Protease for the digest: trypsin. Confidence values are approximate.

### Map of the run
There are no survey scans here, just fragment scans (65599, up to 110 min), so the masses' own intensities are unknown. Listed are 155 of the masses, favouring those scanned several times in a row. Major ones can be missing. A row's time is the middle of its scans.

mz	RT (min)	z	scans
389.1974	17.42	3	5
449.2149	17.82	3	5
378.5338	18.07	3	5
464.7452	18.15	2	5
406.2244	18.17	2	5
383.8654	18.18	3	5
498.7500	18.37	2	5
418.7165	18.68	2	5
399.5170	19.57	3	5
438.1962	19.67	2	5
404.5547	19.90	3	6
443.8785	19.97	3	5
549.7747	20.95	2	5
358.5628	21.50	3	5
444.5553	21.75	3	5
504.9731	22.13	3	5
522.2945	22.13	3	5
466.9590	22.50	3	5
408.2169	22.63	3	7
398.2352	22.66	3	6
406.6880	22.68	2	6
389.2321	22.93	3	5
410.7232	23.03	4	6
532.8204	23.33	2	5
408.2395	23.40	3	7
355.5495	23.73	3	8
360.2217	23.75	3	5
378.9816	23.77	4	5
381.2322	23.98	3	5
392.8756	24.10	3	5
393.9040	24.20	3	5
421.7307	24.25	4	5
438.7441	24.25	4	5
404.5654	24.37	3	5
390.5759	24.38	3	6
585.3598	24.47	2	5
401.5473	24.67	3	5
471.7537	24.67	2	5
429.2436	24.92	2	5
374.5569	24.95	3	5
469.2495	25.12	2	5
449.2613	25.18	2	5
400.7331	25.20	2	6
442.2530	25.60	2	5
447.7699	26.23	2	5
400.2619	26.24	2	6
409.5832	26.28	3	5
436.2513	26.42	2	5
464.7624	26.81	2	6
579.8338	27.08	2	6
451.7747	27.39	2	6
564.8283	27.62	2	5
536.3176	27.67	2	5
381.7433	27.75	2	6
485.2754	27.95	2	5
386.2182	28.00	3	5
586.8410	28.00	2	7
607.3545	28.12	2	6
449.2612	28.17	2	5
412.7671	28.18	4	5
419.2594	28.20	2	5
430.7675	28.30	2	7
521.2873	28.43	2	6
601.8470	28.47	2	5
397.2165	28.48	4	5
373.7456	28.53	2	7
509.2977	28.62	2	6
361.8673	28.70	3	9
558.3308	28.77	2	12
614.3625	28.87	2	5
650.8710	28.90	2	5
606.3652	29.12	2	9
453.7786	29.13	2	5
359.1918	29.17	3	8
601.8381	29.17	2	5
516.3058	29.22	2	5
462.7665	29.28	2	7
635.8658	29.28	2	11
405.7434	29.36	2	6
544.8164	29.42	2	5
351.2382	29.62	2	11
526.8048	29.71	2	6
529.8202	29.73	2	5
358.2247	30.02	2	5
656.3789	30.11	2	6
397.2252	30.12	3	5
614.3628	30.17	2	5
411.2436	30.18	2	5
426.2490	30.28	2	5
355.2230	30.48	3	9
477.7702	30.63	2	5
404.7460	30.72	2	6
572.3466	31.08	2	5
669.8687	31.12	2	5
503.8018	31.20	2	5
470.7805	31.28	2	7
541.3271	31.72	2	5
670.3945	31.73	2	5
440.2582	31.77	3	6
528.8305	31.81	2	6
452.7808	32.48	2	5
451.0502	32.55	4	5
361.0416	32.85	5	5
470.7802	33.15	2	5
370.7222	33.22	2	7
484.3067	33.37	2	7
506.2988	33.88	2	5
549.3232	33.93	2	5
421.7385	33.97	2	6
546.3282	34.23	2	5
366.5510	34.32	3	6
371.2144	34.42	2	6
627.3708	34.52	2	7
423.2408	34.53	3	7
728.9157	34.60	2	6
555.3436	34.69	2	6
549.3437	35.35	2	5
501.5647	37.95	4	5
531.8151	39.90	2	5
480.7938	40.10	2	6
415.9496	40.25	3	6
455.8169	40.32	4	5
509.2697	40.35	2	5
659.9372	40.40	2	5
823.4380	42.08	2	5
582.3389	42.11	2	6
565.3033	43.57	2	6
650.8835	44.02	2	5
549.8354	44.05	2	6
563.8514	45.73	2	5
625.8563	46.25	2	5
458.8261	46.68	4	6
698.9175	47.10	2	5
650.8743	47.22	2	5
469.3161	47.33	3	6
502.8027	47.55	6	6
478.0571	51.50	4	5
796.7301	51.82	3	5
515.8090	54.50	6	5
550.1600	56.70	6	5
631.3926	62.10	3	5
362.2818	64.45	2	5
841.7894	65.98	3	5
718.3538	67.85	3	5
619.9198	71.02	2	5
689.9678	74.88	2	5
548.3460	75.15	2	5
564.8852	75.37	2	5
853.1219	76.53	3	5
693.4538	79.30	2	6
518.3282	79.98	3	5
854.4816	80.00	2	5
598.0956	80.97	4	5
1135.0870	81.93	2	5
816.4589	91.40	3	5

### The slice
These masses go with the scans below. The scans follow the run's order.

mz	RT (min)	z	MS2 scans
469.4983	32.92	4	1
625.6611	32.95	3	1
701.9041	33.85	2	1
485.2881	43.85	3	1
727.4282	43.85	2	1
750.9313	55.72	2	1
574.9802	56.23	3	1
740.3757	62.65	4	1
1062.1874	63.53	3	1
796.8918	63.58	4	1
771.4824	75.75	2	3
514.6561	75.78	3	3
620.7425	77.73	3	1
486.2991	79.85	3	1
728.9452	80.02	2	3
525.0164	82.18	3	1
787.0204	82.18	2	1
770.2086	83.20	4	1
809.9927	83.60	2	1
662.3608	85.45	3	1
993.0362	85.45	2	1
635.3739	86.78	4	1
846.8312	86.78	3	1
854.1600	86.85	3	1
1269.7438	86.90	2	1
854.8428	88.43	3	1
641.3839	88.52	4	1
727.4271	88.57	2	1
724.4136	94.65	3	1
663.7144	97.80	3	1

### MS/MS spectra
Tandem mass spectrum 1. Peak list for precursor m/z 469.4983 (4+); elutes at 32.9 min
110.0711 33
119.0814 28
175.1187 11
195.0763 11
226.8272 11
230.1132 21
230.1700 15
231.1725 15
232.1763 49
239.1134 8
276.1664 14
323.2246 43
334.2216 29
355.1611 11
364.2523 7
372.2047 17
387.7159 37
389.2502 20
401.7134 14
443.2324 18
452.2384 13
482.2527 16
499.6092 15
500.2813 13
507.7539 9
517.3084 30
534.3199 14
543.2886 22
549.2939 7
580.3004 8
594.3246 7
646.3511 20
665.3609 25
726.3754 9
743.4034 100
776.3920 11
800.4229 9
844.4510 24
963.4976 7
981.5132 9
Likeliest peptide: [+304.2071]-TQMSAAHTPEQITR
Confidence: confident, 99%
Other possibilities: none
Fragment matches:
110.0711 33 imm(H)
119.0814 28 ?
175.1187 11 y1+
195.0763 11 ?
226.8272 11 ?
230.1132 21 internal-SAA
230.1700 15 ?
231.1725 15 ?
232.1763 49 ?
239.1134 8 internal-HT
276.1664 14 y2+
323.2246 43 ?
334.2216 29 ?
355.1611 11 internal-PEQ
364.2523 7 ?
372.2047 17 y6++
387.7159 37 ?
389.2502 20 y3+
401.7134 14 ?
443.2324 18 ?
452.2384 13 ?
482.2527 16 y8-H2O++
499.6092 15 ?
500.2813 13 y4-NH3+
507.7539 9 b7-NH3++
517.3084 30 y4+
534.3199 14 b2+
543.2886 22 ?
549.2939 7 ?
580.3004 8 ?
594.3246 7 ?
646.3511 20 y5+
665.3609 25 b3+
726.3754 9 y6-NH3+
743.4034 100 y6+
776.3920 11 ?
800.4229 9 ?
844.4510 24 y7+
963.4976 7 y8-H2O+
981.5132 9 y8+

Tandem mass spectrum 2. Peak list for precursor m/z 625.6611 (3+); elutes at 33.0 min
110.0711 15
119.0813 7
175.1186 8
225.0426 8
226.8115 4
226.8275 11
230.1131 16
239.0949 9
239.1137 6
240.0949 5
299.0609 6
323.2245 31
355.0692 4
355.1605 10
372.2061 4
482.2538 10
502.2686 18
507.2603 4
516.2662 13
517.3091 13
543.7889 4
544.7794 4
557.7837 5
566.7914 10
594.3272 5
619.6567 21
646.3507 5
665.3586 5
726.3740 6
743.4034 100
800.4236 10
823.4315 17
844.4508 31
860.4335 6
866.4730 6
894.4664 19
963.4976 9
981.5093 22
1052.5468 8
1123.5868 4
Same neutral mass as scan 1, in a different charge state and at about the same time. The peaks in common include that scan's b3+, y1+, y4+, y5+, y6+, y6++, y7+ and y8+.
Likeliest peptide: [+304.2071]-TQMSAAHTPEQITR
Confidence: confident, 99%
Other possibilities: none
Fragment matches:
110.0711 15 imm(H)
119.0813 7 ?
175.1186 8 y1+
225.0426 8 ?
226.8115 4 ?
226.8275 11 ?
230.1131 16 internal-SAA
239.0949 9 ?
239.1137 6 internal-HT
240.0949 5 ?
299.0609 6 ?
323.2245 31 ?
355.0692 4 ?
355.1605 10 internal-PEQ
372.2061 4 y6++
482.2538 10 y8-H2O++
502.2686 18 ?
507.2603 4 b7-H2O++
516.2662 13 b7++
517.3091 13 y4+
543.7889 4 ?
544.7794 4 ?
557.7837 5 b8-H2O++
566.7914 10 b8++
594.3272 5 ?
619.6567 21 parent-H2O+++
646.3507 5 y5+
665.3586 5 b3+
726.3740 6 y6-NH3+
743.4034 100 y6+
800.4236 10 ?
823.4315 17 b5+
844.4508 31 y7+
860.4335 6 ?
866.4730 6 a6+
894.4664 19 b6+
963.4976 9 y8-H2O+
981.5093 22 y8+
1052.5468 8 y9+
1123.5868 4 y10+

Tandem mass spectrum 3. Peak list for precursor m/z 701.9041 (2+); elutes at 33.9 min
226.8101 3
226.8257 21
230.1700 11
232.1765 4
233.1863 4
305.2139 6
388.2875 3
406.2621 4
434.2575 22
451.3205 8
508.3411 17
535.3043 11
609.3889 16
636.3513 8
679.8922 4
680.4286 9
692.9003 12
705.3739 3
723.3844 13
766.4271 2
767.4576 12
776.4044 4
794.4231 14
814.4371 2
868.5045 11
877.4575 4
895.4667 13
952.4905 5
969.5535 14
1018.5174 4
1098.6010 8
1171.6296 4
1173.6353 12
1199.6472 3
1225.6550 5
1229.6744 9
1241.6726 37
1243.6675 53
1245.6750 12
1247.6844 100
Likeliest peptide: [+304.2071]-ETTSATGK[+304.2071]
Confidence: confident, 99%
Other possibilities: none
Fragment matches:
226.8101 3 ?
226.8257 21 ?
230.1700 11 ?
232.1765 4 ?
233.1863 4 ?
305.2139 6 whole tag
388.2875 3 ?
406.2621 4 a1+
434.2575 22 b1+
451.3205 8 y1+
508.3411 17 y2+
535.3043 11 b2+
609.3889 16 y3+
636.3513 8 b3+
679.8922 4 ?
680.4286 9 y4+
692.9003 12 parent-H2O++
705.3739 3 b4-H2O+
723.3844 13 b4+
766.4271 2 a5+
767.4576 12 y5+
776.4044 4 b5-H2O+
794.4231 14 b5+
814.4371 2 ?
868.5045 11 y6+
877.4575 4 b6-H2O+
895.4667 13 b6+
952.4905 5 b7+
969.5535 14 y7+
1018.5174 4 ?
1098.6010 8 ?
1171.6296 4 ?
1173.6353 12 ?
1199.6472 3 ?
1225.6550 5 ?
1229.6744 9 ?
1241.6726 37 ?
1243.6675 53 ?
1245.6750 12 ?
1247.6844 100 ?

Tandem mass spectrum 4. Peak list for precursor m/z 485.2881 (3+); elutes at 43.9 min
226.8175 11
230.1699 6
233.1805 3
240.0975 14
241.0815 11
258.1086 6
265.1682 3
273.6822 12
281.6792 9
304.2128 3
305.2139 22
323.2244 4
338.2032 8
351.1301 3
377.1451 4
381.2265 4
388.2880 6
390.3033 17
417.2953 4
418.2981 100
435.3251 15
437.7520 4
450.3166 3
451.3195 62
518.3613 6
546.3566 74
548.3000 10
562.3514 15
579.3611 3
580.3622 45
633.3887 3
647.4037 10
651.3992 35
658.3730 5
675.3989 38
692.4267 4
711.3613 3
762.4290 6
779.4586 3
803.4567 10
Likeliest peptide: [+304.2071]-LQEQAEK[+304.2071]
Confidence: confident, 99%
Other possibilities: none
Fragment matches:
226.8175 11 ?
230.1699 6 ?
233.1805 3 ?
240.0975 14 internal-QE-H2O
241.0815 11 ?
258.1086 6 internal-QE
265.1682 3 ?
273.6822 12 ?
281.6792 9 y2-H2O++
304.2128 3 ?
305.2139 22 whole tag
323.2244 4 ?
338.2032 8 ?
351.1301 3 ?
377.1451 4 ?
381.2265 4 y4-H2O++
388.2880 6 ?
390.3033 17 a1+
417.2953 4 ?
418.2981 100 b1+
435.3251 15 ?
437.7520 4 ?
450.3166 3 ?
451.3195 62 y1+
518.3613 6 a2+
546.3566 74 b2+
548.3000 10 ?
562.3514 15 y2-H2O+
579.3611 3 ?
580.3622 45 y2+
633.3887 3 y3-H2O+
647.4037 10 a3+
651.3992 35 y3+
658.3730 5 b3-NH3+
675.3989 38 b3+
692.4267 4 ?
711.3613 3 ?
762.4290 6 y4-NH3+
779.4586 3 y4+
803.4567 10 b4+

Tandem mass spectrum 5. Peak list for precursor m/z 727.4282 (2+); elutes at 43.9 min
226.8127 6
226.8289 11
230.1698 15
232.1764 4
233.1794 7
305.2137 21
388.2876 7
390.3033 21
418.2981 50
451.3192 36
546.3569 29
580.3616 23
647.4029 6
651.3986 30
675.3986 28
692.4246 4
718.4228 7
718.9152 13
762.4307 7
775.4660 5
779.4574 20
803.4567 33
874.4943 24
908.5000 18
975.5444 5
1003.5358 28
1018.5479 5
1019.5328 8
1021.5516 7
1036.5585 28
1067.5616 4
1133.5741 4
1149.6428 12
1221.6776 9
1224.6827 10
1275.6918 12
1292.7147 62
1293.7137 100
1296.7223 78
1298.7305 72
The same neutral mass as scan 4, at another charge and at about the same time. Recurring here: that scan's b1+, b2+, b3+, b4+, y1+, y2+, y3+ and y4+.
Likeliest peptide: [+304.2071]-LQEQAEK[+304.2071]
Confidence: confident, 99%
Other possibilities: none
Fragment matches:
226.8127 6 ?
226.8289 11 ?
230.1698 15 ?
232.1764 4 ?
233.1794 7 ?
305.2137 21 whole tag
388.2876 7 ?
390.3033 21 a1+
418.2981 50 b1+
451.3192 36 y1+
546.3569 29 b2+
580.3616 23 y2+
647.4029 6 a3+
651.3986 30 y3+
675.3986 28 b3+
692.4246 4 ?
718.4228 7 parent-H2O++
718.9152 13 parent-NH3++
762.4307 7 y4-NH3+
775.4660 5 a4+
779.4574 20 y4+
803.4567 33 b4+
874.4943 24 b5+
908.5000 18 y5+
975.5444 5 a6+
1003.5358 28 b6+
1018.5479 5 y6-H2O+
1019.5328 8 y6-NH3+
1021.5516 7 ?
1036.5585 28 y6+
1067.5616 4 ?
1133.5741 4 ?
1149.6428 12 ?
1221.6776 9 ?
1224.6827 10 ?
1275.6918 12 ?
1292.7147 62 ?
1293.7137 100 ?
1296.7223 78 ?
1298.7305 72 ?

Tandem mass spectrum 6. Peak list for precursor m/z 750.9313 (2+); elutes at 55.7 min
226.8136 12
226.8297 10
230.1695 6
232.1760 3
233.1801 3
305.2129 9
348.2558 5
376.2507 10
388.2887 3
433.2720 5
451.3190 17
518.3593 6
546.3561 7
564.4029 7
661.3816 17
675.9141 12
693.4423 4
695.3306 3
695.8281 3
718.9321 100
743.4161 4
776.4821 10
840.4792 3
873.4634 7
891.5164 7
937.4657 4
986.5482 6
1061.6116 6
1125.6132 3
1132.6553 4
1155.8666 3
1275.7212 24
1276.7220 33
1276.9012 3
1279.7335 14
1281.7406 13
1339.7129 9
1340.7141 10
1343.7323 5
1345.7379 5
Likeliest peptide: [+304.2071]-AGIDM[+15.9949]ELK[+304.2071]
Confidence: confident, 99%
Other possibilities: none
Fragment matches:
226.8136 12 ?
226.8297 10 ?
230.1695 6 ?
232.1760 3 ?
233.1801 3 ?
305.2129 9 whole tag
348.2558 5 a1+
376.2507 10 b1+
388.2887 3 ?
433.2720 5 b2+
451.3190 17 y1+
518.3593 6 a3+
546.3561 7 b3+
564.4029 7 y2+
661.3816 17 b4+
675.9141 12 ?
693.4423 4 y3+
695.3306 3 ?
695.8281 3 ?
718.9321 100 parent-CH4SO++
743.4161 4 ?
776.4821 10 y4-CH4SO+
840.4792 3 y4+
873.4634 7 b6-CH4SO+
891.5164 7 ?
937.4657 4 b6+
986.5482 6 b7-CH4SO+
1061.6116 6 y7-CH4SO+
1125.6132 3 y7+
1132.6553 4 ?
1155.8666 3 ?
1275.7212 24 ?
1276.7220 33 ?
1276.9012 3 ?
1279.7335 14 ?
1281.7406 13 ?
1339.7129 9 ?
1340.7141 10 ?
1343.7323 5 ?
1345.7379 5 ?

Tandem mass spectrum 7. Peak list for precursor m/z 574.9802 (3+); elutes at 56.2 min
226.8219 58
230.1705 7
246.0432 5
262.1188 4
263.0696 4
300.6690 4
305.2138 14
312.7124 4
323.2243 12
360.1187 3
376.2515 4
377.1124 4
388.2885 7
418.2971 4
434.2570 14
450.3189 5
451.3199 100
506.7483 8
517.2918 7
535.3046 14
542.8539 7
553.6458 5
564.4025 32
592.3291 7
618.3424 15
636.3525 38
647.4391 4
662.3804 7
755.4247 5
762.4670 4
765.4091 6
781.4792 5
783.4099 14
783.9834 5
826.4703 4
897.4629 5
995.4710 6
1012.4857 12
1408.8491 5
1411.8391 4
Likeliest peptide: [+304.2071]-Q[+0.9840]TTFNDM[+15.9949]IK[+304.2071]
Confidence: confident, 99%
Other possibilities: none
Fragment matches:
226.8219 58 ?
230.1705 7 ?
246.0432 5 ?
262.1188 4 internal-FN
263.0696 4 internal-DM[+15.9949]
300.6690 4 ?
305.2138 14 whole tag
312.7124 4 ?
323.2243 12 ?
360.1187 3 ?
376.2515 4 ?
377.1124 4 internal-NDM[+15.9949]
388.2885 7 ?
418.2971 4 ?
434.2570 14 b1+
450.3189 5 ?
451.3199 100 y1+
506.7483 8 ?
517.2918 7 b2-H2O+
535.3046 14 b2+
542.8539 7 ?
553.6458 5 parent-CH4SO+++
564.4025 32 y2+
592.3291 7 ?
618.3424 15 b3-H2O+
636.3525 38 b3+
647.4391 4 y3-CH4SO+
662.3804 7 ?
755.4247 5 ?
762.4670 4 y4-CH4SO+
765.4091 6 b4-H2O+
781.4792 5 ?
783.4099 14 ?
783.9834 5 ?
826.4703 4 y4+
897.4629 5 b5+
995.4710 6 b6-NH3+
1012.4857 12 b6+
1408.8491 5 ?
1411.8391 4 ?

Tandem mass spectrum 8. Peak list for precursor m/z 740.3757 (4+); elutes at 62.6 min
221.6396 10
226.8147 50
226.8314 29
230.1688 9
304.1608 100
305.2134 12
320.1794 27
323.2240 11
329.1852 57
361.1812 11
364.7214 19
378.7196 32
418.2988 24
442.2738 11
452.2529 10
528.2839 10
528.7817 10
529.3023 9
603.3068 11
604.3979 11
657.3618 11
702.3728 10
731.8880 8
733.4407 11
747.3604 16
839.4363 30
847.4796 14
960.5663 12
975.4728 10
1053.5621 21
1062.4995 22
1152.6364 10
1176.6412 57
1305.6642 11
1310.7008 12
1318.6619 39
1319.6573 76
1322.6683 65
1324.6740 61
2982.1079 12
Likeliest peptide: [+304.2071]-HSQVFSTAEDNQSAVTIHVLQ[+0.9840]GER
Confidence: confident, 98%
Other possibilities: none
Fragment matches:
221.6396 10 b1++
226.8147 50 ?
226.8314 29 ?
230.1688 9 ?
304.1608 100 y2+
305.2134 12 whole tag
320.1794 27 b3-H2O++
323.2240 11 ?
329.1852 57 b3++
361.1812 11 y3+
364.7214 19 ?
378.7196 32 b4++
418.2988 24 ?
442.2738 11 b1+
452.2529 10 b5++
528.2839 10 ?
528.7817 10 ?
529.3023 9 b2+
603.3068 11 y5+
604.3979 11 ?
657.3618 11 b3+
702.3728 10 y6+
731.8880 8 ?
733.4407 11 ?
747.3604 16 ?
839.4363 30 y7+
847.4796 14 ?
960.5663 12 ?
975.4728 10 ?
1053.5621 21 y9+
1062.4995 22 ?
1152.6364 10 y10+
1176.6412 57 ?
1305.6642 11 ?
1310.7008 12 y12+
1318.6619 39 ?
1319.6573 76 b22-NH3++
1322.6683 65 ?
1324.6740 61 ?
2982.1079 12 ?

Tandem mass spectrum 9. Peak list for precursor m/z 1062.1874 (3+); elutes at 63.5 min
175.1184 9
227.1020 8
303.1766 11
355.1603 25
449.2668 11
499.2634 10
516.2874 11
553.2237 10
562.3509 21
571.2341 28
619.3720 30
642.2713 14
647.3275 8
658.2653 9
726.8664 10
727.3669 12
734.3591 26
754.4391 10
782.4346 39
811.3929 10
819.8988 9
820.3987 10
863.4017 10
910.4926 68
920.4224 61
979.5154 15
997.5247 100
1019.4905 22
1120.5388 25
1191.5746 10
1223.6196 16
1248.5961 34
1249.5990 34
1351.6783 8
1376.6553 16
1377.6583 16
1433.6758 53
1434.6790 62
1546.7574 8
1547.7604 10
Likeliest peptide: [+304.2071]-GSLGYQSPEQTDAIGGAGATVGESMNVQR
Confidence: confident, 99%
Other possibilities: none
Fragment matches:
175.1184 9 y1+
227.1020 8 internal-PE
303.1766 11 y2+
355.1603 25 internal-PEQ
449.2668 11 b2+
499.2634 10 y4-NH3+
516.2874 11 y4+
553.2237 10 ?
562.3509 21 b3+
571.2341 28 internal-PEQTD
619.3720 30 b4+
642.2713 14 internal-PEQTDA
647.3275 8 y5+
658.2653 9 ?
726.8664 10 ?
727.3669 12 ?
734.3591 26 y6+
754.4391 10 a5+
782.4346 39 b5+
811.3929 10 ?
819.8988 9 ?
820.3987 10 ?
863.4017 10 y7+
910.4926 68 b6+
920.4224 61 y8+
979.5154 15 b7-H2O+
997.5247 100 b7+
1019.4905 22 y9+
1120.5388 25 y10+
1191.5746 10 y11+
1223.6196 16 b9+
1248.5961 34 y12+
1249.5990 34 y12+ M+1
1351.6783 8 b10+
1376.6553 16 y14+
1377.6583 16 y14+ M+1
1433.6758 53 y15+
1434.6790 62 y15+ M+1
1546.7574 8 y16+
1547.7604 10 y16+ M+1

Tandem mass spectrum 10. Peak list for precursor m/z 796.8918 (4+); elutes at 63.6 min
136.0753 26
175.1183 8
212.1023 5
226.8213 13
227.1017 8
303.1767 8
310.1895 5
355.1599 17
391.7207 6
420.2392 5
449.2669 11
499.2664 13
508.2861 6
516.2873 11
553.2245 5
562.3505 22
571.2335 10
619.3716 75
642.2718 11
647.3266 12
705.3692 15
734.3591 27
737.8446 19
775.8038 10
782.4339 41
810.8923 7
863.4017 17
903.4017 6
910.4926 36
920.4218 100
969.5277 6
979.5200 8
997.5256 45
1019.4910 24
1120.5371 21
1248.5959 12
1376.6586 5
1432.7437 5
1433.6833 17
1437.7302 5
Same neutral mass as scan 9, at another charge and at about the same time. The peaks in common include scan 9's y6+, y7+, y8+, y9+, y10+, y12+, y14+ and y15+.
Likeliest peptide: [+304.2071]-GSLGYQSPEQTDAIGGAGATVGESMNVQR
Confidence: confident, 99%
Other possibilities: none
Fragment matches:
136.0753 26 imm(Y)
175.1183 8 y1+
212.1023 5 ?
226.8213 13 ?
227.1017 8 internal-PE
303.1767 8 y2+
310.1895 5 ?
355.1599 17 internal-PEQ
391.7207 6 ?
420.2392 5 ?
449.2669 11 b2+
499.2664 13 ?
508.2861 6 ?
516.2873 11 y4+
553.2245 5 ?
562.3505 22 b3+
571.2335 10 internal-PEQTD
619.3716 75 b4+
642.2718 11 internal-PEQTDA
647.3266 12 y5+
705.3692 15 ?
734.3591 27 y6+
737.8446 19 ?
775.8038 10 ?
782.4339 41 b5+
810.8923 7 ?
863.4017 17 y7+
903.4017 6 y8-NH3+
910.4926 36 b6+
920.4218 100 y8+
969.5277 6 a7+
979.5200 8 b7-H2O+
997.5256 45 b7+
1019.4910 24 y9+
1120.5371 21 y10+
1248.5959 12 y12+
1376.6586 5 y14+
1432.7437 5 ?
1433.6833 17 y15+
1437.7302 5 ?

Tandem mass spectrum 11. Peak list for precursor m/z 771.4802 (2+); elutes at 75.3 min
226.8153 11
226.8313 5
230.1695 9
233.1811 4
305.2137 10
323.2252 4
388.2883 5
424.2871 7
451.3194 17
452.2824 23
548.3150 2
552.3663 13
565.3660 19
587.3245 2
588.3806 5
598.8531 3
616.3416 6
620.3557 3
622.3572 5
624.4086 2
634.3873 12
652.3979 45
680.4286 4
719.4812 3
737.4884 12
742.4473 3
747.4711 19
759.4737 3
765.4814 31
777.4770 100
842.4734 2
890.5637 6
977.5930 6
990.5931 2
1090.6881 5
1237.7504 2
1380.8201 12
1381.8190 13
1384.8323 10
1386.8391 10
Likeliest peptide: [+304.2071]-FLSIPQTK[+304.2071]
Confidence: confident, 99%
Other possibilities: none
Fragment matches:
226.8153 11 ?
226.8313 5 ?
230.1695 9 ?
233.1811 4 ?
305.2137 10 whole tag
323.2252 4 ?
388.2883 5 ?
424.2871 7 a1+
451.3194 17 y1+
452.2824 23 b1+
548.3150 2 ?
552.3663 13 y2+
565.3660 19 b2+
587.3245 2 ?
588.3806 5 ?
598.8531 3 ?
616.3416 6 ?
620.3557 3 ?
622.3572 5 ?
624.4086 2 a3+
634.3873 12 b3-H2O+
652.3979 45 b3+
680.4286 4 y3+
719.4812 3 ?
737.4884 12 a4+
742.4473 3 ?
747.4711 19 b4-H2O+
759.4737 3 y4-H2O+
765.4814 31 b4+
777.4770 100 y4+
842.4734 2 ?
890.5637 6 y5+
977.5930 6 y6+
990.5931 2 b6+
1090.6881 5 ?
1237.7504 2 ?
1380.8201 12 ?
1381.8190 13 ?
1384.8323 10 ?
1386.8391 10 ?

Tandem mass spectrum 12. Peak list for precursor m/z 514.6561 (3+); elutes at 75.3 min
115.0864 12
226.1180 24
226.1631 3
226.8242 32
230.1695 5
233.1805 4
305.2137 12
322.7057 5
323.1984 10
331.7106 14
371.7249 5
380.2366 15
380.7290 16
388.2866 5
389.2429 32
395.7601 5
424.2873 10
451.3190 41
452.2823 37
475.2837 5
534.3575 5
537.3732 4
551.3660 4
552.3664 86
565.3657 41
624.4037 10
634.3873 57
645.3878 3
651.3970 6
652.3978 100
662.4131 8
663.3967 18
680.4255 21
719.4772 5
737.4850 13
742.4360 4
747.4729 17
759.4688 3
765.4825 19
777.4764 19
Same neutral mass as scan 11, at another charge and at about the same time. The peaks in common include that scan's b1+, b2+, b3+, b4+, y1+, y2+, y3+ and y4+.
Likeliest peptide: [+304.2071]-FLSIPQTK[+304.2071]
Confidence: confident, 99%
Other possibilities: none
Fragment matches:
115.0864 12 ?
226.1180 24 internal-PQ
226.1631 3 y1++
226.8242 32 ?
230.1695 5 ?
233.1805 4 ?
305.2137 12 whole tag
322.7057 5 ?
323.1984 10 ?
331.7106 14 y3-H2O++
371.7249 5 ?
380.2366 15 y4-H2O++
380.7290 16 y4-NH3++
388.2866 5 ?
389.2429 32 y4++
395.7601 5 ?
424.2873 10 a1+
451.3190 41 y1+
452.2823 37 b1+
475.2837 5 ?
534.3575 5 y2-H2O+
537.3732 4 a2+
551.3660 4 ?
552.3664 86 y2+
565.3657 41 b2+
624.4037 10 a3+
634.3873 57 b3-H2O+
645.3878 3 ?
651.3970 6 ?
652.3978 100 b3+
662.4131 8 y3-H2O+
663.3967 18 y3-NH3+
680.4255 21 y3+
719.4772 5 ?
737.4850 13 a4+
742.4360 4 ?
747.4729 17 b4-H2O+
759.4688 3 y4-H2O+
765.4825 19 b4+
777.4764 19 y4+

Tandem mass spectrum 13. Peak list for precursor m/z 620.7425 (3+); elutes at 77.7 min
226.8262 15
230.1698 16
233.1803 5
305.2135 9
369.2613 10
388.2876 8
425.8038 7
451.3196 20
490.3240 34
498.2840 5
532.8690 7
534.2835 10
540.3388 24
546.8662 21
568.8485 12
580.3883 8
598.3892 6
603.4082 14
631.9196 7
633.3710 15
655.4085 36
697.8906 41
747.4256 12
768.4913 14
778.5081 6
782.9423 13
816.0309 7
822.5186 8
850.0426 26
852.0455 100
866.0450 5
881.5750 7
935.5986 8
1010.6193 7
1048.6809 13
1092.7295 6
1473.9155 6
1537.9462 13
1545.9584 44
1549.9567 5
Likeliest peptide: [+304.2071]-K[+304.2071]IELIGFK[+304.2071]
Confidence: confident, 99%
Other possibilities: none
Fragment matches:
226.8262 15 ?
230.1698 16 ?
233.1803 5 ?
305.2135 9 whole tag
369.2613 10 b1++
388.2876 8 ?
425.8038 7 b2++
451.3196 20 y1+
490.3240 34 b3++
498.2840 5 ?
532.8690 7 ?
534.2835 10 ?
540.3388 24 ?
546.8662 21 b4++
568.8485 12 ?
580.3883 8 ?
598.3892 6 y2+
603.4082 14 b5++
631.9196 7 b6++
633.3710 15 ?
655.4085 36 y3+
697.8906 41 ?
747.4256 12 ?
768.4913 14 y4+
778.5081 6 ?
782.9423 13 ?
816.0309 7 ?
822.5186 8 ?
850.0426 26 ?
852.0455 100 ?
866.0450 5 ?
881.5750 7 y5+
935.5986 8 ?
1010.6193 7 y6+
1048.6809 13 ?
1092.7295 6 b4+
1473.9155 6 ?
1537.9462 13 ?
1545.9584 44 ?
1549.9567 5 ?

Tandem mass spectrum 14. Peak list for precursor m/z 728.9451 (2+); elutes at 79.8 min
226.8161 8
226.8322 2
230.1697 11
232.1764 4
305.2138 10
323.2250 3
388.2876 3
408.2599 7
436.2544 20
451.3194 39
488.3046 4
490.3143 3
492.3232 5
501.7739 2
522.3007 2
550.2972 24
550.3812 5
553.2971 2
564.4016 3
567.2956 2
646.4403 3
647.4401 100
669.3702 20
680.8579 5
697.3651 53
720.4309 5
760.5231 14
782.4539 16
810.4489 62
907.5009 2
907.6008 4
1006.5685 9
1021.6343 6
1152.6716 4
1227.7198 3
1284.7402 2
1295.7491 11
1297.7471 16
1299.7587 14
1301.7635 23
Likeliest peptide: [+304.2071]-MNFLPVK[+304.2071]
Confidence: confident, 99%
Other possibilities: none
Fragment matches:
226.8161 8 ?
226.8322 2 ?
230.1697 11 ?
232.1764 4 ?
305.2138 10 whole tag
323.2250 3 ?
388.2876 3 ?
408.2599 7 a1+
436.2544 20 b1+
451.3194 39 y1+
488.3046 4 ?
490.3143 3 ?
492.3232 5 ?
501.7739 2 ?
522.3007 2 a2+
550.2972 24 b2+
550.3812 5 ?
553.2971 2 ?
564.4016 3 ?
567.2956 2 ?
646.4403 3 ?
647.4401 100 y3+
669.3702 20 a3+
680.8579 5 ?
697.3651 53 b3+
720.4309 5 parent-NH3++
760.5231 14 y4+
782.4539 16 a4+
810.4489 62 b4+
907.5009 2 b5+
907.6008 4 y5+
1006.5685 9 b6+
1021.6343 6 y6+
1152.6716 4 ?
1227.7198 3 ?
1284.7402 2 ?
1295.7491 11 ?
1297.7471 16 ?
1299.7587 14 ?
1301.7635 23 ?

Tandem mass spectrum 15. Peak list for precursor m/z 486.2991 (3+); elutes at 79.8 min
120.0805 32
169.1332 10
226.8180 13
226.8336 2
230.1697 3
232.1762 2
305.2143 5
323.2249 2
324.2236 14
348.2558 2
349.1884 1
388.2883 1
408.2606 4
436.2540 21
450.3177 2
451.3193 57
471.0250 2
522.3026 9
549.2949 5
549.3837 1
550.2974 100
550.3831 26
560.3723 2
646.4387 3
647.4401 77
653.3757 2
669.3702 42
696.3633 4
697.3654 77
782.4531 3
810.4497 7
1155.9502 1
Same neutral mass as scan 14, in a different charge state and at about the same time. The peaks in common include scan 14's b1+, b2+, b3+, b4+, y1+ and y3+.
Likeliest peptide: [+304.2071]-MNFLPVK[+304.2071]
Confidence: confident, 99%
Other possibilities: none
Fragment matches:
120.0805 32 imm(F)
169.1332 10 ?
226.8180 13 ?
226.8336 2 ?
230.1697 3 ?
232.1762 2 ?
305.2143 5 whole tag
323.2249 2 ?
324.2236 14 y3++
348.2558 2 ?
349.1884 1 ?
388.2883 1 ?
408.2606 4 a1+
436.2540 21 b1+
450.3177 2 ?
451.3193 57 y1+
471.0250 2 ?
522.3026 9 a2+
549.2949 5 ?
549.3837 1 ?
550.2974 100 b2+
550.3831 26 y2+
560.3723 2 ?
646.4387 3 ?
647.4401 77 y3+
653.3757 2 ?
669.3702 42 a3+
696.3633 4 ?
697.3654 77 b3+
782.4531 3 a4+
810.4497 7 b4+
1155.9502 1 ?

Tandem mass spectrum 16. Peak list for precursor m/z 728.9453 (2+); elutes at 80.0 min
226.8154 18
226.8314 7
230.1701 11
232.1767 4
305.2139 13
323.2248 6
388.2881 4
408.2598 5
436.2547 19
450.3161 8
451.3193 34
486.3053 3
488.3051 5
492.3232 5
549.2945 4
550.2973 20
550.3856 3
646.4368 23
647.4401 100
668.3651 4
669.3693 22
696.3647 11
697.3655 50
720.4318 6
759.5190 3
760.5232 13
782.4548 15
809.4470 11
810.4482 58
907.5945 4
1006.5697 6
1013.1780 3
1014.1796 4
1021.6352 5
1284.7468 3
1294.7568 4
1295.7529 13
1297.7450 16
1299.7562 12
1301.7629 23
The same precursor as scan 14 and at about the same time. Shared peaks include scan 14's b3+, b4+, b6+, y1+, y3+, y4+, y5+ and y6+.
Likeliest peptide: [+304.2071]-MNFLPVK[+304.2071]
Confidence: confident, 99%
Other possibilities: none
Fragment matches:
226.8154 18 ?
226.8314 7 ?
230.1701 11 ?
232.1767 4 ?
305.2139 13 whole tag
323.2248 6 ?
388.2881 4 ?
408.2598 5 a1+
436.2547 19 b1+
450.3161 8 ?
451.3193 34 y1+
486.3053 3 ?
488.3051 5 ?
492.3232 5 ?
549.2945 4 ?
550.2973 20 b2+
550.3856 3 y2+
646.4368 23 ?
647.4401 100 y3+
668.3651 4 ?
669.3693 22 a3+
696.3647 11 ?
697.3655 50 b3+
720.4318 6 parent-NH3++
759.5190 3 ?
760.5232 13 y4+
782.4548 15 a4+
809.4470 11 ?
810.4482 58 b4+
907.5945 4 y5+
1006.5697 6 b6+
1013.1780 3 ?
1014.1796 4 ?
1021.6352 5 y6+
1284.7468 3 ?
1294.7568 4 ?
1295.7529 13 ?
1297.7450 16 ?
1299.7562 12 ?
1301.7629 23 ?

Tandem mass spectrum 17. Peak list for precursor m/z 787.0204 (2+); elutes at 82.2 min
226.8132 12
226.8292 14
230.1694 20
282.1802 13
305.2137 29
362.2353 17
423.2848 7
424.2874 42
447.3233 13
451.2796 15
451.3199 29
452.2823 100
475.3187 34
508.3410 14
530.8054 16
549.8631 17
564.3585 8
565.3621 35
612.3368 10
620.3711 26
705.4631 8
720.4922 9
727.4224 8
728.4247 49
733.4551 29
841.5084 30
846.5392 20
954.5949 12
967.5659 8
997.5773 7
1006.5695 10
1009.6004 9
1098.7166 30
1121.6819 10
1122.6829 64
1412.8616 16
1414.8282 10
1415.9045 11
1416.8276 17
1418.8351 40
Likeliest peptide: [+304.2071]-GLPPALGLVK[+304.2071]
Confidence: fairly confident, 90%
Other possibilities: none
Fragment matches:
226.8132 12 ?
226.8292 14 ?
230.1694 20 ?
282.1802 13 ?
305.2137 29 whole tag
362.2353 17 b1+
423.2848 7 ?
424.2874 42 ?
447.3233 13 a2+
451.2796 15 ?
451.3199 29 y1+
452.2823 100 ?
475.3187 34 b2+
508.3410 14 ?
530.8054 16 ?
549.8631 17 y8++
564.3585 8 ?
565.3621 35 ?
612.3368 10 ?
620.3711 26 ?
705.4631 8 ?
720.4922 9 y4+
727.4224 8 ?
728.4247 49 ?
733.4551 29 ?
841.5084 30 ?
846.5392 20 ?
954.5949 12 ?
967.5659 8 ?
997.5773 7 ?
1006.5695 10 ?
1009.6004 9 ?
1098.7166 30 y8+
1121.6819 10 ?
1122.6829 64 ?
1412.8616 16 ?
1414.8282 10 ?
1415.9045 11 ?
1416.8276 17 ?
1418.8351 40 ?
Looks chimeric with: [+304.2071]-FPAIIYGGK[+304.2071] [z=2] - y2+ (508.34); y3+ (565.36); b3+ (620.37); y4+ (728.42); b4+ (733.46); y5+ (841.51); b5+ (846.54); y6+ (954.59); b6+ (1009.60); y8+ (1122.68)

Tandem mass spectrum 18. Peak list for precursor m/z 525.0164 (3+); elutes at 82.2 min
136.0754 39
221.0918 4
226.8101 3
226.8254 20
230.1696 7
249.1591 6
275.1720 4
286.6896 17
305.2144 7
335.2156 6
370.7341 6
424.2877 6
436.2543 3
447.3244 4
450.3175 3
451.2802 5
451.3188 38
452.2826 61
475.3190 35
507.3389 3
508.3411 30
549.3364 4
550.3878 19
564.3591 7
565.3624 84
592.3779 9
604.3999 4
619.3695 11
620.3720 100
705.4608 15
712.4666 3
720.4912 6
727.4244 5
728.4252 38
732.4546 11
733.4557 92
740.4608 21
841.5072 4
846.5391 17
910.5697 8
The same neutral mass as scan 17, at another charge and at about the same time. The peaks in common include that scan's b2+, y1+ and y4+.
Likeliest peptide: [+304.2071]-GLPPALGLVK[+304.2071]
Confidence: confident, 99%
Other possibilities: none
Fragment matches:
136.0754 39 ?
221.0918 4 ?
226.8101 3 ?
226.8254 20 ?
230.1696 7 ?
249.1591 6 ?
275.1720 4 ?
286.6896 17 ?
305.2144 7 whole tag
335.2156 6 ?
370.7341 6 ?
424.2877 6 ?
436.2543 3 ?
447.3244 4 a2+
450.3175 3 ?
451.2802 5 ?
451.3188 38 y1+
452.2826 61 ?
475.3190 35 b2+
507.3389 3 ?
508.3411 30 ?
549.3364 4 ?
550.3878 19 y2+
564.3591 7 ?
565.3624 84 ?
592.3779 9 ?
604.3999 4 ?
619.3695 11 ?
620.3720 100 ?
705.4608 15 ?
712.4666 3 a5+
720.4912 6 y4+
727.4244 5 ?
728.4252 38 ?
732.4546 11 ?
733.4557 92 ?
740.4608 21 b5+
841.5072 4 ?
846.5391 17 ?
910.5697 8 b7+
Looks chimeric with: [+304.2071]-FPAIIYGGK[+304.2071] [z=3] - y2+ (508.34); b2+ (549.34); y3+ (565.36); b3+ (620.37); y4+ (728.43); b4+ (733.46); y5+ (841.51); b5+ (846.54)

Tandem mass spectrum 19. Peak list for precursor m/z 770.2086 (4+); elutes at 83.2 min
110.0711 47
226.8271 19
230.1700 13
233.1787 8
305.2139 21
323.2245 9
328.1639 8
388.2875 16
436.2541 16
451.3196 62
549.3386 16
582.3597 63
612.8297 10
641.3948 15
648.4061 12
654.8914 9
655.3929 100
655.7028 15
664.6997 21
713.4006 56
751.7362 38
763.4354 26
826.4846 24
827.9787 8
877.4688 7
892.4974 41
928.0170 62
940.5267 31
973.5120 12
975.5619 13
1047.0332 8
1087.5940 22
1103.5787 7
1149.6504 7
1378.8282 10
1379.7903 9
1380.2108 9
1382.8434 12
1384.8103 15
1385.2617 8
Likeliest peptide: none found
A peptide near this m/z would explain some peaks: [+304.2071]-MLVDNK[+304.2071]PFTEAHFNLMMK[+304.2071] [z=4] - y1+ (451.32); b2+ (549.34); y2+ (582.36); b3+ (648.41); y3+ (713.40); b4+ (763.44); y4+ (826.48); y5+ (940.53); y6+ (1087.59)

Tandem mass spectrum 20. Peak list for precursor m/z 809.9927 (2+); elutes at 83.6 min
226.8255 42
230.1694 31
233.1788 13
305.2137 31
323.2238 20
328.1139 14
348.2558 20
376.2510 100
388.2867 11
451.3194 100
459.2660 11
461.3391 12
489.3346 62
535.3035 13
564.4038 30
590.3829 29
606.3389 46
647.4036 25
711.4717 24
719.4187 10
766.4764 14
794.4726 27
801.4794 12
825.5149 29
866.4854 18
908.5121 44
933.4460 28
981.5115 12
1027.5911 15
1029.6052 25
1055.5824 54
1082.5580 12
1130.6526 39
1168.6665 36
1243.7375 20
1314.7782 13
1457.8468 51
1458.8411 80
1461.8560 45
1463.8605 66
Likeliest peptide: [+304.2071]-AITGFNFIK[+304.2071]
Confidence: confident, 99%
Other possibilities: none
Fragment matches:
226.8255 42 ?
230.1694 31 ?
233.1788 13 ?
305.2137 31 whole tag
323.2238 20 ?
328.1139 14 ?
348.2558 20 a1+
376.2510 100 b1+
388.2867 11 ?
451.3194 100 y1+
459.2660 11 ?
461.3391 12 a2+
489.3346 62 b2+
535.3035 13 ?
564.4038 30 y2+
590.3829 29 b3+
606.3389 46 ?
647.4036 25 b4+
711.4717 24 y3+
719.4187 10 ?
766.4764 14 a5+
794.4726 27 b5+
801.4794 12 parent-NH3++
825.5149 29 y4+
866.4854 18 ?
908.5121 44 b6+
933.4460 28 ?
981.5115 12 ?
1027.5911 15 a7+
1029.6052 25 y6+
1055.5824 54 b7+
1082.5580 12 ?
1130.6526 39 y7+
1168.6665 36 b8+
1243.7375 20 y8+
1314.7782 13 ?
1457.8468 51 ?
1458.8411 80 ?
1461.8560 45 ?
1463.8605 66 ?
Looks chimeric with: [+304.2071]-TEAPDDPDTTTDFLFGGGLR [z=3] - y5+ (459.27); b2+ (535.30); b3+ (606.34); y7+ (719.42); y8+ (866.49); b6+ (933.45); y9+ (981.51); y10+ (1082.56)

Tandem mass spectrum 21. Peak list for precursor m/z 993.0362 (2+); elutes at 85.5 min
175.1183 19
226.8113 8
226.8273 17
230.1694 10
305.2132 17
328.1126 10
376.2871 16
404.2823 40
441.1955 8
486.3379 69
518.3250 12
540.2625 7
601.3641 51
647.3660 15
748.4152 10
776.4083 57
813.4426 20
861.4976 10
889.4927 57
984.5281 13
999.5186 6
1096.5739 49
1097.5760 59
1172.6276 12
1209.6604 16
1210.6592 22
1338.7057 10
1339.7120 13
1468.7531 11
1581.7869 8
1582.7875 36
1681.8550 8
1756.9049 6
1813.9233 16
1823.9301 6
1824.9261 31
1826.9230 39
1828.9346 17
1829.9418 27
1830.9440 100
Likeliest peptide: [+304.2071]-VNEELPWPDDLVVR
Confidence: confident, 99%
Other possibilities: none
Fragment matches:
175.1183 19 y1+
226.8113 8 ?
226.8273 17 ?
230.1694 10 ?
305.2132 17 whole tag
328.1126 10 internal-PDD
376.2871 16 a1+
404.2823 40 b1+
441.1955 8 internal-PDDL
486.3379 69 y4+
518.3250 12 b2+
540.2625 7 internal-PDDLV
601.3641 51 y5+
647.3660 15 b3+
748.4152 10 a4+
776.4083 57 b4+
813.4426 20 y7+
861.4976 10 a5+
889.4927 57 b5+
984.5281 13 parent-NH3++
999.5186 6 y8+
1096.5739 49 y9+
1097.5760 59 y9+ M+1
1172.6276 12 b7+
1209.6604 16 y10+
1210.6592 22 y10+ M+1
1338.7057 10 y11+
1339.7120 13 y11+ M+1
1468.7531 11 ?
1581.7869 8 y13+
1582.7875 36 ?
1681.8550 8 ?
1756.9049 6 ?
1813.9233 16 ?
1823.9301 6 ?
1824.9261 31 ?
1826.9230 39 ?
1828.9346 17 ?
1829.9418 27 ?
1830.9440 100 ?

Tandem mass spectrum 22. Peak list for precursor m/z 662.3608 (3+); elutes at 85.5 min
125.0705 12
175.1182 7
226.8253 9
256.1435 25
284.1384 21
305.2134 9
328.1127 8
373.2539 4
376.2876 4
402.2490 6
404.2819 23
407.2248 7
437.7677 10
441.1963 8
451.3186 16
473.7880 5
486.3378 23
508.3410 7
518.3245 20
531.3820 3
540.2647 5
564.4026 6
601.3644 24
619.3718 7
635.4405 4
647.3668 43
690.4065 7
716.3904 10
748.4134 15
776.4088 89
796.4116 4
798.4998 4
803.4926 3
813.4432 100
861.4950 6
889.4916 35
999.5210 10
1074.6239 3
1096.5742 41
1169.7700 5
Same neutral mass as scan 21, in a different charge state and at about the same time. Recurring here: scan 21's b4+, b5+, y1+, y4+, y5+, y7+, y8+ and y9+.
Likeliest peptide: [+304.2071]-VNEELPWPDDLVVR
Confidence: confident, 99%
Other possibilities: none
Fragment matches:
125.0705 12 ?
175.1182 7 y1+
226.8253 9 ?
256.1435 25 internal-PW-CO
284.1384 21 internal-PW
305.2134 9 whole tag
328.1127 8 internal-PDD
373.2539 4 y3+
376.2876 4 a1+
402.2490 6 ?
404.2819 23 b1+
407.2248 7 y7++
437.7677 10 ?
441.1963 8 internal-PDDL
451.3186 16 ?
473.7880 5 ?
486.3378 23 y4+
508.3410 7 ?
518.3245 20 b2+
531.3820 3 ?
540.2647 5 internal-PDDLV
564.4026 6 ?
601.3644 24 y5+
619.3718 7 a3+
635.4405 4 ?
647.3668 43 b3+
690.4065 7 ?
716.3904 10 y6+
748.4134 15 a4+
776.4088 89 b4+
796.4116 4 y7-NH3+
798.4998 4 ?
803.4926 3 ?
813.4432 100 y7+
861.4950 6 a5+
889.4916 35 b5+
999.5210 10 y8+
1074.6239 3 ?
1096.5742 41 y9+
1169.7700 5 ?
Looks chimeric with: [+304.2071]-QSGILAAAGIYALK[+304.2071] [z=3] - y1+ (451.32); y2+ (564.40); y3+ (635.44); b4+ (690.41); y4+ (798.50); b5+ (803.49)

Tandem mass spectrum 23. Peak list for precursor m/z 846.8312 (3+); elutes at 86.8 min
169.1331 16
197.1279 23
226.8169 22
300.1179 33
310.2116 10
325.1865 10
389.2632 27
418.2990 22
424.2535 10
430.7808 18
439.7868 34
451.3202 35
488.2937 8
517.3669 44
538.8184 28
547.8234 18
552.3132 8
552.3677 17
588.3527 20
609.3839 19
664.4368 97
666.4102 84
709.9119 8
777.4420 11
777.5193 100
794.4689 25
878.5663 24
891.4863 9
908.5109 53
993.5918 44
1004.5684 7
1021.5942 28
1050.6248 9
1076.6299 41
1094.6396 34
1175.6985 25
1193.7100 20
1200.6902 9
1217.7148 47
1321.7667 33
Likeliest peptide: [+304.2071]-LVFITDTVQPVINQGGTK[+304.2071]
Confidence: confident, 99%
Other possibilities: none
Fragment matches:
169.1331 16 internal-PV-CO
197.1279 23 internal-PV
226.8169 22 ?
300.1179 33 ?
310.2116 10 internal-PVI
325.1865 10 internal-VQP
389.2632 27 ?
418.2990 22 b1+
424.2535 10 internal-VQPV
430.7808 18 ?
439.7868 34 ?
451.3202 35 y1+
488.2937 8 ?
517.3669 44 b2+
538.8184 28 ?
547.8234 18 ?
552.3132 8 internal-PVINQ
552.3677 17 y2+
588.3527 20 ?
609.3839 19 y3+
664.4368 97 b3+
666.4102 84 y4+
709.9119 8 ?
777.4420 11 y5-NH3+
777.5193 100 b4+
794.4689 25 y5+
878.5663 24 b5+
891.4863 9 y6-NH3+
908.5109 53 y6+
993.5918 44 b6+
1004.5684 7 y7-NH3+
1021.5942 28 y7+
1050.6248 9 ?
1076.6299 41 b7-H2O+
1094.6396 34 b7+
1175.6985 25 b8-H2O+
1193.7100 20 b8+
1200.6902 9 y9-NH3+
1217.7148 47 y9+
1321.7667 33 b9+

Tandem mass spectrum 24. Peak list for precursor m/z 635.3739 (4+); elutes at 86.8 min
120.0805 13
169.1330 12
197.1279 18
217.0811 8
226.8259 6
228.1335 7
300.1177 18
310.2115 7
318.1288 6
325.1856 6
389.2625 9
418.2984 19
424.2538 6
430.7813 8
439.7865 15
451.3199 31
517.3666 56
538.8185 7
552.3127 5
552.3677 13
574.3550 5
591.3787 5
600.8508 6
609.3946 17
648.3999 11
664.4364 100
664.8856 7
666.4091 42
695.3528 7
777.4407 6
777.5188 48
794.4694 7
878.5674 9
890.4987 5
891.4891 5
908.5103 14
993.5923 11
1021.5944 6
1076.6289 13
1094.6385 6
Same neutral mass as scan 23, at another charge and at about the same time. Recurring here: scan 23's b7+, y1+, y2+, y3+, y4+, y5+, y6+ and y7+.
Likeliest peptide: [+304.2071]-LVFITDTVQPVINQGGTK[+304.2071]
Confidence: confident, 99%
Other possibilities: none
Fragment matches:
120.0805 13 imm(F)
169.1330 12 internal-PV-CO
197.1279 18 internal-PV
217.0811 8 internal-TD
226.8259 6 ?
228.1335 7 internal-VQ
300.1177 18 internal-TDT-H2O
310.2115 7 internal-PVI
318.1288 6 internal-TDT
325.1856 6 internal-VQP
389.2625 9 ?
418.2984 19 b1+
424.2538 6 internal-VQPV
430.7813 8 ?
439.7865 15 ?
451.3199 31 y1+
517.3666 56 b2+
538.8185 7 ?
552.3127 5 internal-PVINQ
552.3677 13 y2+
574.3550 5 ?
591.3787 5 y3-H2O+
600.8508 6 y9-NH3++
609.3946 17 y3+
648.3999 11 y4-H2O+
664.4364 100 b3+
664.8856 7 ?
666.4091 42 y4+
695.3528 7 ?
777.4407 6 y5-NH3+
777.5188 48 b4+
794.4694 7 y5+
878.5674 9 b5+
890.4987 5 y6-H2O+
891.4891 5 y6-NH3+
908.5103 14 y6+
993.5923 11 b6+
1021.5944 6 y7+
1076.6289 13 b7-H2O+
1094.6385 6 b7+

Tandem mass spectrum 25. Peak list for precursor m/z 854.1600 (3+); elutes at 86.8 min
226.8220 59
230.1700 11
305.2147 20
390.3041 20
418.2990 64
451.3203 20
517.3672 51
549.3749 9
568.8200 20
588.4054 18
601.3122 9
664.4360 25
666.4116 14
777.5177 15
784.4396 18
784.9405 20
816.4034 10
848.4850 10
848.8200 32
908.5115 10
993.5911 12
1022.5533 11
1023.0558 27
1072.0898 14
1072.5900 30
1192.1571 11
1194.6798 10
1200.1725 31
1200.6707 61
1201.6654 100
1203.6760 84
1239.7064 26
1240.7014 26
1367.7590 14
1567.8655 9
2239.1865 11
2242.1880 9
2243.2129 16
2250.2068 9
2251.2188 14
Likeliest peptide: no peptide assigned

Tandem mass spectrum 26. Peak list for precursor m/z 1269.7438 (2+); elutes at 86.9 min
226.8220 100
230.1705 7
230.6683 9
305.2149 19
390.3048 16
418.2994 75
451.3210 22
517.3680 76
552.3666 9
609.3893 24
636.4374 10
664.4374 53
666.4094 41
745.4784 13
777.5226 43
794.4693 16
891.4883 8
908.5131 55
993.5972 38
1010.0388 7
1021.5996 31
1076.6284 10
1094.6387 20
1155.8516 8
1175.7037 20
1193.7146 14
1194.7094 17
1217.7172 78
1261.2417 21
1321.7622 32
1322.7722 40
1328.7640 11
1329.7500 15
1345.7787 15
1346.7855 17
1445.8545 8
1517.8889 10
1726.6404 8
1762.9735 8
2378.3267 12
Same neutral mass as scan 23, at another charge and at about the same time. The peaks in common include scan 23's y1+, y2+, y3+, y4+, y5+, y6+, y7+ and y9+.
Likeliest peptide: [+304.2071]-LVFITDTVQPVINQGGTK[+304.2071]
Confidence: confident, 99%
Other possibilities: none
Fragment matches:
226.8220 100 ?
230.1705 7 ?
230.6683 9 ?
305.2149 19 whole tag
390.3048 16 a1+
418.2994 75 b1+
451.3210 22 y1+
517.3680 76 b2+
552.3666 9 y2+
609.3893 24 y3+
636.4374 10 a3+
664.4374 53 b3+
666.4094 41 y4+
745.4784 13 ?
777.5226 43 b4+
794.4693 16 y5+
891.4883 8 y6-NH3+
908.5131 55 y6+
993.5972 38 b6+
1010.0388 7 ?
1021.5996 31 y7+
1076.6284 10 b7-H2O+
1094.6387 20 b7+
1155.8516 8 ?
1175.7037 20 b8-H2O+
1193.7146 14 b8+
1194.7094 17 b8+ M+1
1217.7172 78 y9+
1261.2417 21 parent-NH3++
1321.7622 32 b9+
1322.7722 40 b9+ M+1
1328.7640 11 y10-NH3+
1329.7500 15 ?
1345.7787 15 y10+
1346.7855 17 y10+ M+1
1445.8545 8 ?
1517.8889 10 b11+
1726.6404 8 ?
1762.9735 8 ?
2378.3267 12 ?

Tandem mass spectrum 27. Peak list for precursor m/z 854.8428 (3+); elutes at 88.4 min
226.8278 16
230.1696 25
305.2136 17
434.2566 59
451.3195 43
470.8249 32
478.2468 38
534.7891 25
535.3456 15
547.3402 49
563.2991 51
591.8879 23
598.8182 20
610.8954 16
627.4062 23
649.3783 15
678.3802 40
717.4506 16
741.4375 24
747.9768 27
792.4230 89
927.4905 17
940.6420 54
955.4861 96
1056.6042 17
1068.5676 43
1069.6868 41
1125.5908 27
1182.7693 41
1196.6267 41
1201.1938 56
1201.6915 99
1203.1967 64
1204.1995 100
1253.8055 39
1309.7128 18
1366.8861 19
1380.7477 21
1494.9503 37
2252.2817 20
Likeliest peptide: [+304.2071]-EIMNYIGALALEGK[+304.2071]K[+304.2071]
Confidence: confident, 99%
Other possibilities: none
Fragment matches:
226.8278 16 ?
230.1696 25 ?
305.2136 17 whole tag
434.2566 59 b1+
451.3195 43 y1+
470.8249 32 y3++
478.2468 38 ?
534.7891 25 ?
535.3456 15 y4++
547.3402 49 b2+
563.2991 51 ?
591.8879 23 y5++
598.8182 20 ?
610.8954 16 ?
627.4062 23 y6++
649.3783 15 ?
678.3802 40 b3+
717.4506 16 ?
741.4375 24 ?
747.9768 27 y9++
792.4230 89 b4+
927.4905 17 a5+
940.6420 54 y3+
955.4861 96 b5+
1056.6042 17 b14++
1068.5676 43 b6+
1069.6868 41 y4+
1125.5908 27 b7+
1182.7693 41 y5+
1196.6267 41 b8+
1201.1938 56 ?
1201.6915 99 ?
1203.1967 64 ?
1204.1995 100 ?
1253.8055 39 y6+
1309.7128 18 b9+
1366.8861 19 y7+
1380.7477 21 b10+
1494.9503 37 y9+
2252.2817 20 ?

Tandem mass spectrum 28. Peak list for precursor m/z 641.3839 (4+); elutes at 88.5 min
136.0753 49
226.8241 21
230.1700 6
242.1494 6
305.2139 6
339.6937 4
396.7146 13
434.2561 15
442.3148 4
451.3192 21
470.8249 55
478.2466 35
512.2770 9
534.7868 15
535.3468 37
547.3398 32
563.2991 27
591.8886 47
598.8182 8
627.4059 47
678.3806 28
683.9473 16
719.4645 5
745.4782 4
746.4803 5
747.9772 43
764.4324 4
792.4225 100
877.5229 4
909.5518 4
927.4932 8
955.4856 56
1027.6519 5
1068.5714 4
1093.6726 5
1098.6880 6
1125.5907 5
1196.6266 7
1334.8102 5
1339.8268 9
Same neutral mass as scan 27, at another charge and at about the same time. Shared peaks include scan 27's b7+, b8+, y1+, y3++, y4++, y5++, y6++ and y9++.
Likeliest peptide: [+304.2071]-EIMNYIGALALEGK[+304.2071]K[+304.2071]
Confidence: confident, 99%
Other possibilities: none
Fragment matches:
136.0753 49 imm(Y)
226.8241 21 ?
230.1700 6 ?
242.1494 6 internal-IGA
305.2139 6 whole tag
339.6937 4 ?
396.7146 13 ?
434.2561 15 b1+
442.3148 4 y2++
451.3192 21 y1+
470.8249 55 y3++
478.2466 35 ?
512.2770 9 ?
534.7868 15 ?
535.3468 37 y4++
547.3398 32 b2+
563.2991 27 ?
591.8886 47 y5++
598.8182 8 ?
627.4059 47 y6++
678.3806 28 b3+
683.9473 16 y7++
719.4645 5 y8++
745.4782 4 ?
746.4803 5 ?
747.9772 43 y9++
764.4324 4 a4+
792.4225 100 b4+
877.5229 4 ?
909.5518 4 ?
927.4932 8 a5+
955.4856 56 b5+
1027.6519 5 ?
1068.5714 4 b6+
1093.6726 5 ?
1098.6880 6 ?
1125.5907 5 b7+
1196.6266 7 b8+
1334.8102 5 ?
1339.8268 9 ?

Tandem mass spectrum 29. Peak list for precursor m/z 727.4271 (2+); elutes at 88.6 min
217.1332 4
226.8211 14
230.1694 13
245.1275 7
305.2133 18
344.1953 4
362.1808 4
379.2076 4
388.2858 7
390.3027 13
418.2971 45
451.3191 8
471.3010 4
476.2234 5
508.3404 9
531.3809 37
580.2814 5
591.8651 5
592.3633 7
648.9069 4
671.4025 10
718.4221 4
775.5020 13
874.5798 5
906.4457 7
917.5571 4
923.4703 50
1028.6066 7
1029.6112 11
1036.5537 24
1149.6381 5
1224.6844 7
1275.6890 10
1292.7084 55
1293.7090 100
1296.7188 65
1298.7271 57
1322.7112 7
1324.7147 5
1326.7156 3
Likeliest peptide: [+304.2071]-LLPFVSNFGR
Confidence: confident, 99%
Other possibilities: none
Fragment matches:
217.1332 4 ?
226.8211 14 ?
230.1694 13 ?
245.1275 7 ?
305.2133 18 whole tag
344.1953 4 internal-PFV
362.1808 4 y3-NH3+
379.2076 4 y3+
388.2858 7 ?
390.3027 13 a1+
418.2971 45 b1+
451.3191 8 ?
471.3010 4 ?
476.2234 5 y4-NH3+
508.3404 9 ?
531.3809 37 b2+
580.2814 5 y5+
591.8651 5 ?
592.3633 7 ?
648.9069 4 ?
671.4025 10 ?
718.4221 4 parent-H2O++
775.5020 13 b4+
874.5798 5 ?
906.4457 7 y8-NH3+
917.5571 4 ?
923.4703 50 y8+
1028.6066 7 ?
1029.6112 11 ?
1036.5537 24 y9+
1149.6381 5 ?
1224.6844 7 ?
1275.6890 10 ?
1292.7084 55 ?
1293.7090 100 ?
1296.7188 65 ?
1298.7271 57 ?
1322.7112 7 ?
1324.7147 5 ?
1326.7156 3 ?

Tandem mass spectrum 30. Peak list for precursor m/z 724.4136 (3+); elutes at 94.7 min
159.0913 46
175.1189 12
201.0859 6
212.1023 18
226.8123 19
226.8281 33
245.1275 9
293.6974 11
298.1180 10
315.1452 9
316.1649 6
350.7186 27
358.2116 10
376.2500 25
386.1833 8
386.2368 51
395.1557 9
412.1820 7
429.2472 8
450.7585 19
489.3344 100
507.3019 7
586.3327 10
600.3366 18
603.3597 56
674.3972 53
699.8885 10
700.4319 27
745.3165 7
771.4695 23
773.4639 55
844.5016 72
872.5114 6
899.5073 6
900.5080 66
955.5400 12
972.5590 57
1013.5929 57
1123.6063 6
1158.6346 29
Likeliest peptide: [+304.2071]-ALPNAELWQAVAPFLAR
Confidence: confident, 99%
Other possibilities: none
Fragment matches:
159.0913 46 imm(W)
175.1189 12 y1+
201.0859 6 internal-AE
212.1023 18 internal-PN
226.8123 19 ?
226.8281 33 ?
245.1275 9 internal-PF
293.6974 11 ?
298.1180 10 ?
315.1452 9 internal-WQ
316.1649 6 internal-APF
350.7186 27 ?
358.2116 10 internal-PFL
376.2500 25 b1+
386.1833 8 internal-WQA
386.2368 51 ?
395.1557 9 ?
412.1820 7 internal-PNAE
429.2472 8 internal-APFL
450.7585 19 ?
489.3344 100 b2+
507.3019 7 ?
586.3327 10 y5-NH3+
600.3366 18 ?
603.3597 56 y5+
674.3972 53 y6+
699.8885 10 ?
700.4319 27 b4+
745.3165 7 ?
771.4695 23 b5+
773.4639 55 y7+
844.5016 72 y8+
872.5114 6 a6+
899.5073 6 ?
900.5080 66 b6+
955.5400 12 y9-NH3+
972.5590 57 y9+
1013.5929 57 b7+
1123.6063 6 ?
1158.6346 29 y10+

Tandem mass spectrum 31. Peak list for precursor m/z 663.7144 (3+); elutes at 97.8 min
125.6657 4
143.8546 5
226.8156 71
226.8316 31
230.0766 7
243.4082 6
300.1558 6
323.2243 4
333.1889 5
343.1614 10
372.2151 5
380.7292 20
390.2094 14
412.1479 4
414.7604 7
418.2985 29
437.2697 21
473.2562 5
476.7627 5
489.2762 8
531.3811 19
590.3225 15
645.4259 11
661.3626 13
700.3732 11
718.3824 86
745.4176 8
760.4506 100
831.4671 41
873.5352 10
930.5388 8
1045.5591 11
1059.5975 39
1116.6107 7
Likeliest peptide: [+304.2071]-ILNDLADVLGATVGASR
Confidence: confident, 99%
Other possibilities: none
Fragment matches:
125.6657 4 ?
143.8546 5 ?
226.8156 71 ?
226.8316 31 ?
230.0766 7 internal-ND
243.4082 6 ?
300.1558 6 internal-DLA
323.2243 4 ?
333.1889 5 y3+
343.1614 10 internal-LND
372.2151 5 ?
380.7292 20 ?
390.2094 14 y4+
412.1479 4 ?
414.7604 7 ?
418.2985 29 b1+
437.2697 21 ?
473.2562 5 ?
476.7627 5 ?
489.2762 8 y5+
531.3811 19 b2+
590.3225 15 y6+
645.4259 11 b3+
661.3626 13 y7+
700.3732 11 y8-H2O+
718.3824 86 y8+
745.4176 8 ?
760.4506 100 b4+
831.4671 41 y9+
873.5352 10 b5+
930.5388 8 y10+
1045.5591 11 y11+
1059.5975 39 b7+
1116.6107 7 ?

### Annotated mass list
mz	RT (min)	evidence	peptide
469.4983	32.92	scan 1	[+304.2071]-TQMSAAHTPEQITR
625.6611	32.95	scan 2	[+304.2071]-TQMSAAHTPEQITR
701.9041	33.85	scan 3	[+304.2071]-ETTSATGK[+304.2071]
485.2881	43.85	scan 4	[+304.2071]-LQEQAEK[+304.2071]
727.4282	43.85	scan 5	[+304.2071]-LQEQAEK[+304.2071]
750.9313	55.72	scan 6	[+304.2071]-AGIDM[+15.9949]ELK[+304.2071]
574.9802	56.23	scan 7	[+304.2071]-Q[+0.9840]TTFNDM[+15.9949]IK[+304.2071]
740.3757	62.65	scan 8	[+304.2071]-HSQVFSTAEDNQSAVTIHVLQ[+0.9840]GER
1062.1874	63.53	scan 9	[+304.2071]-GSLGYQSPEQTDAIGGAGATVGESMNVQR
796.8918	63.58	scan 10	[+304.2071]-GSLGYQSPEQTDAIGGAGATVGESMNVQR
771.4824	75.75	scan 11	[+304.2071]-FLSIPQTK[+304.2071]
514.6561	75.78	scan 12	[+304.2071]-FLSIPQTK[+304.2071]
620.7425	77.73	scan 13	[+304.2071]-K[+304.2071]IELIGFK[+304.2071]
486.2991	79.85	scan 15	[+304.2071]-MNFLPVK[+304.2071]
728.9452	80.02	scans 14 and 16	[+304.2071]-MNFLPVK[+304.2071]
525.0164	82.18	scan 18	[+304.2071]-GLPPALGLVK[+304.2071]
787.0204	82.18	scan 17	[+304.2071]-GLPPALGLVK[+304.2071]
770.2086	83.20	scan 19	unassigned
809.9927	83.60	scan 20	[+304.2071]-AITGFNFIK[+304.2071]
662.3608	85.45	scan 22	[+304.2071]-VNEELPWPDDLVVR
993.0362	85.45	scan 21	[+304.2071]-VNEELPWPDDLVVR
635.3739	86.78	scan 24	[+304.2071]-LVFITDTVQPVINQGGTK[+304.2071]
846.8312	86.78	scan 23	[+304.2071]-LVFITDTVQPVINQGGTK[+304.2071]
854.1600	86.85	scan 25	unassigned
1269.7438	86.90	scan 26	[+304.2071]-LVFITDTVQPVINQGGTK[+304.2071]
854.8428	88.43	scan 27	[+304.2071]-EIMNYIGALALEGK[+304.2071]K[+304.2071]
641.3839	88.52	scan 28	[+304.2071]-EIMNYIGALALEGK[+304.2071]K[+304.2071]
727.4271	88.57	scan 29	[+304.2071]-LLPFVSNFGR
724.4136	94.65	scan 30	[+304.2071]-ALPNAELWQAVAPFLAR
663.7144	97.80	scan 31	[+304.2071]-ILNDLADVLGATVGASR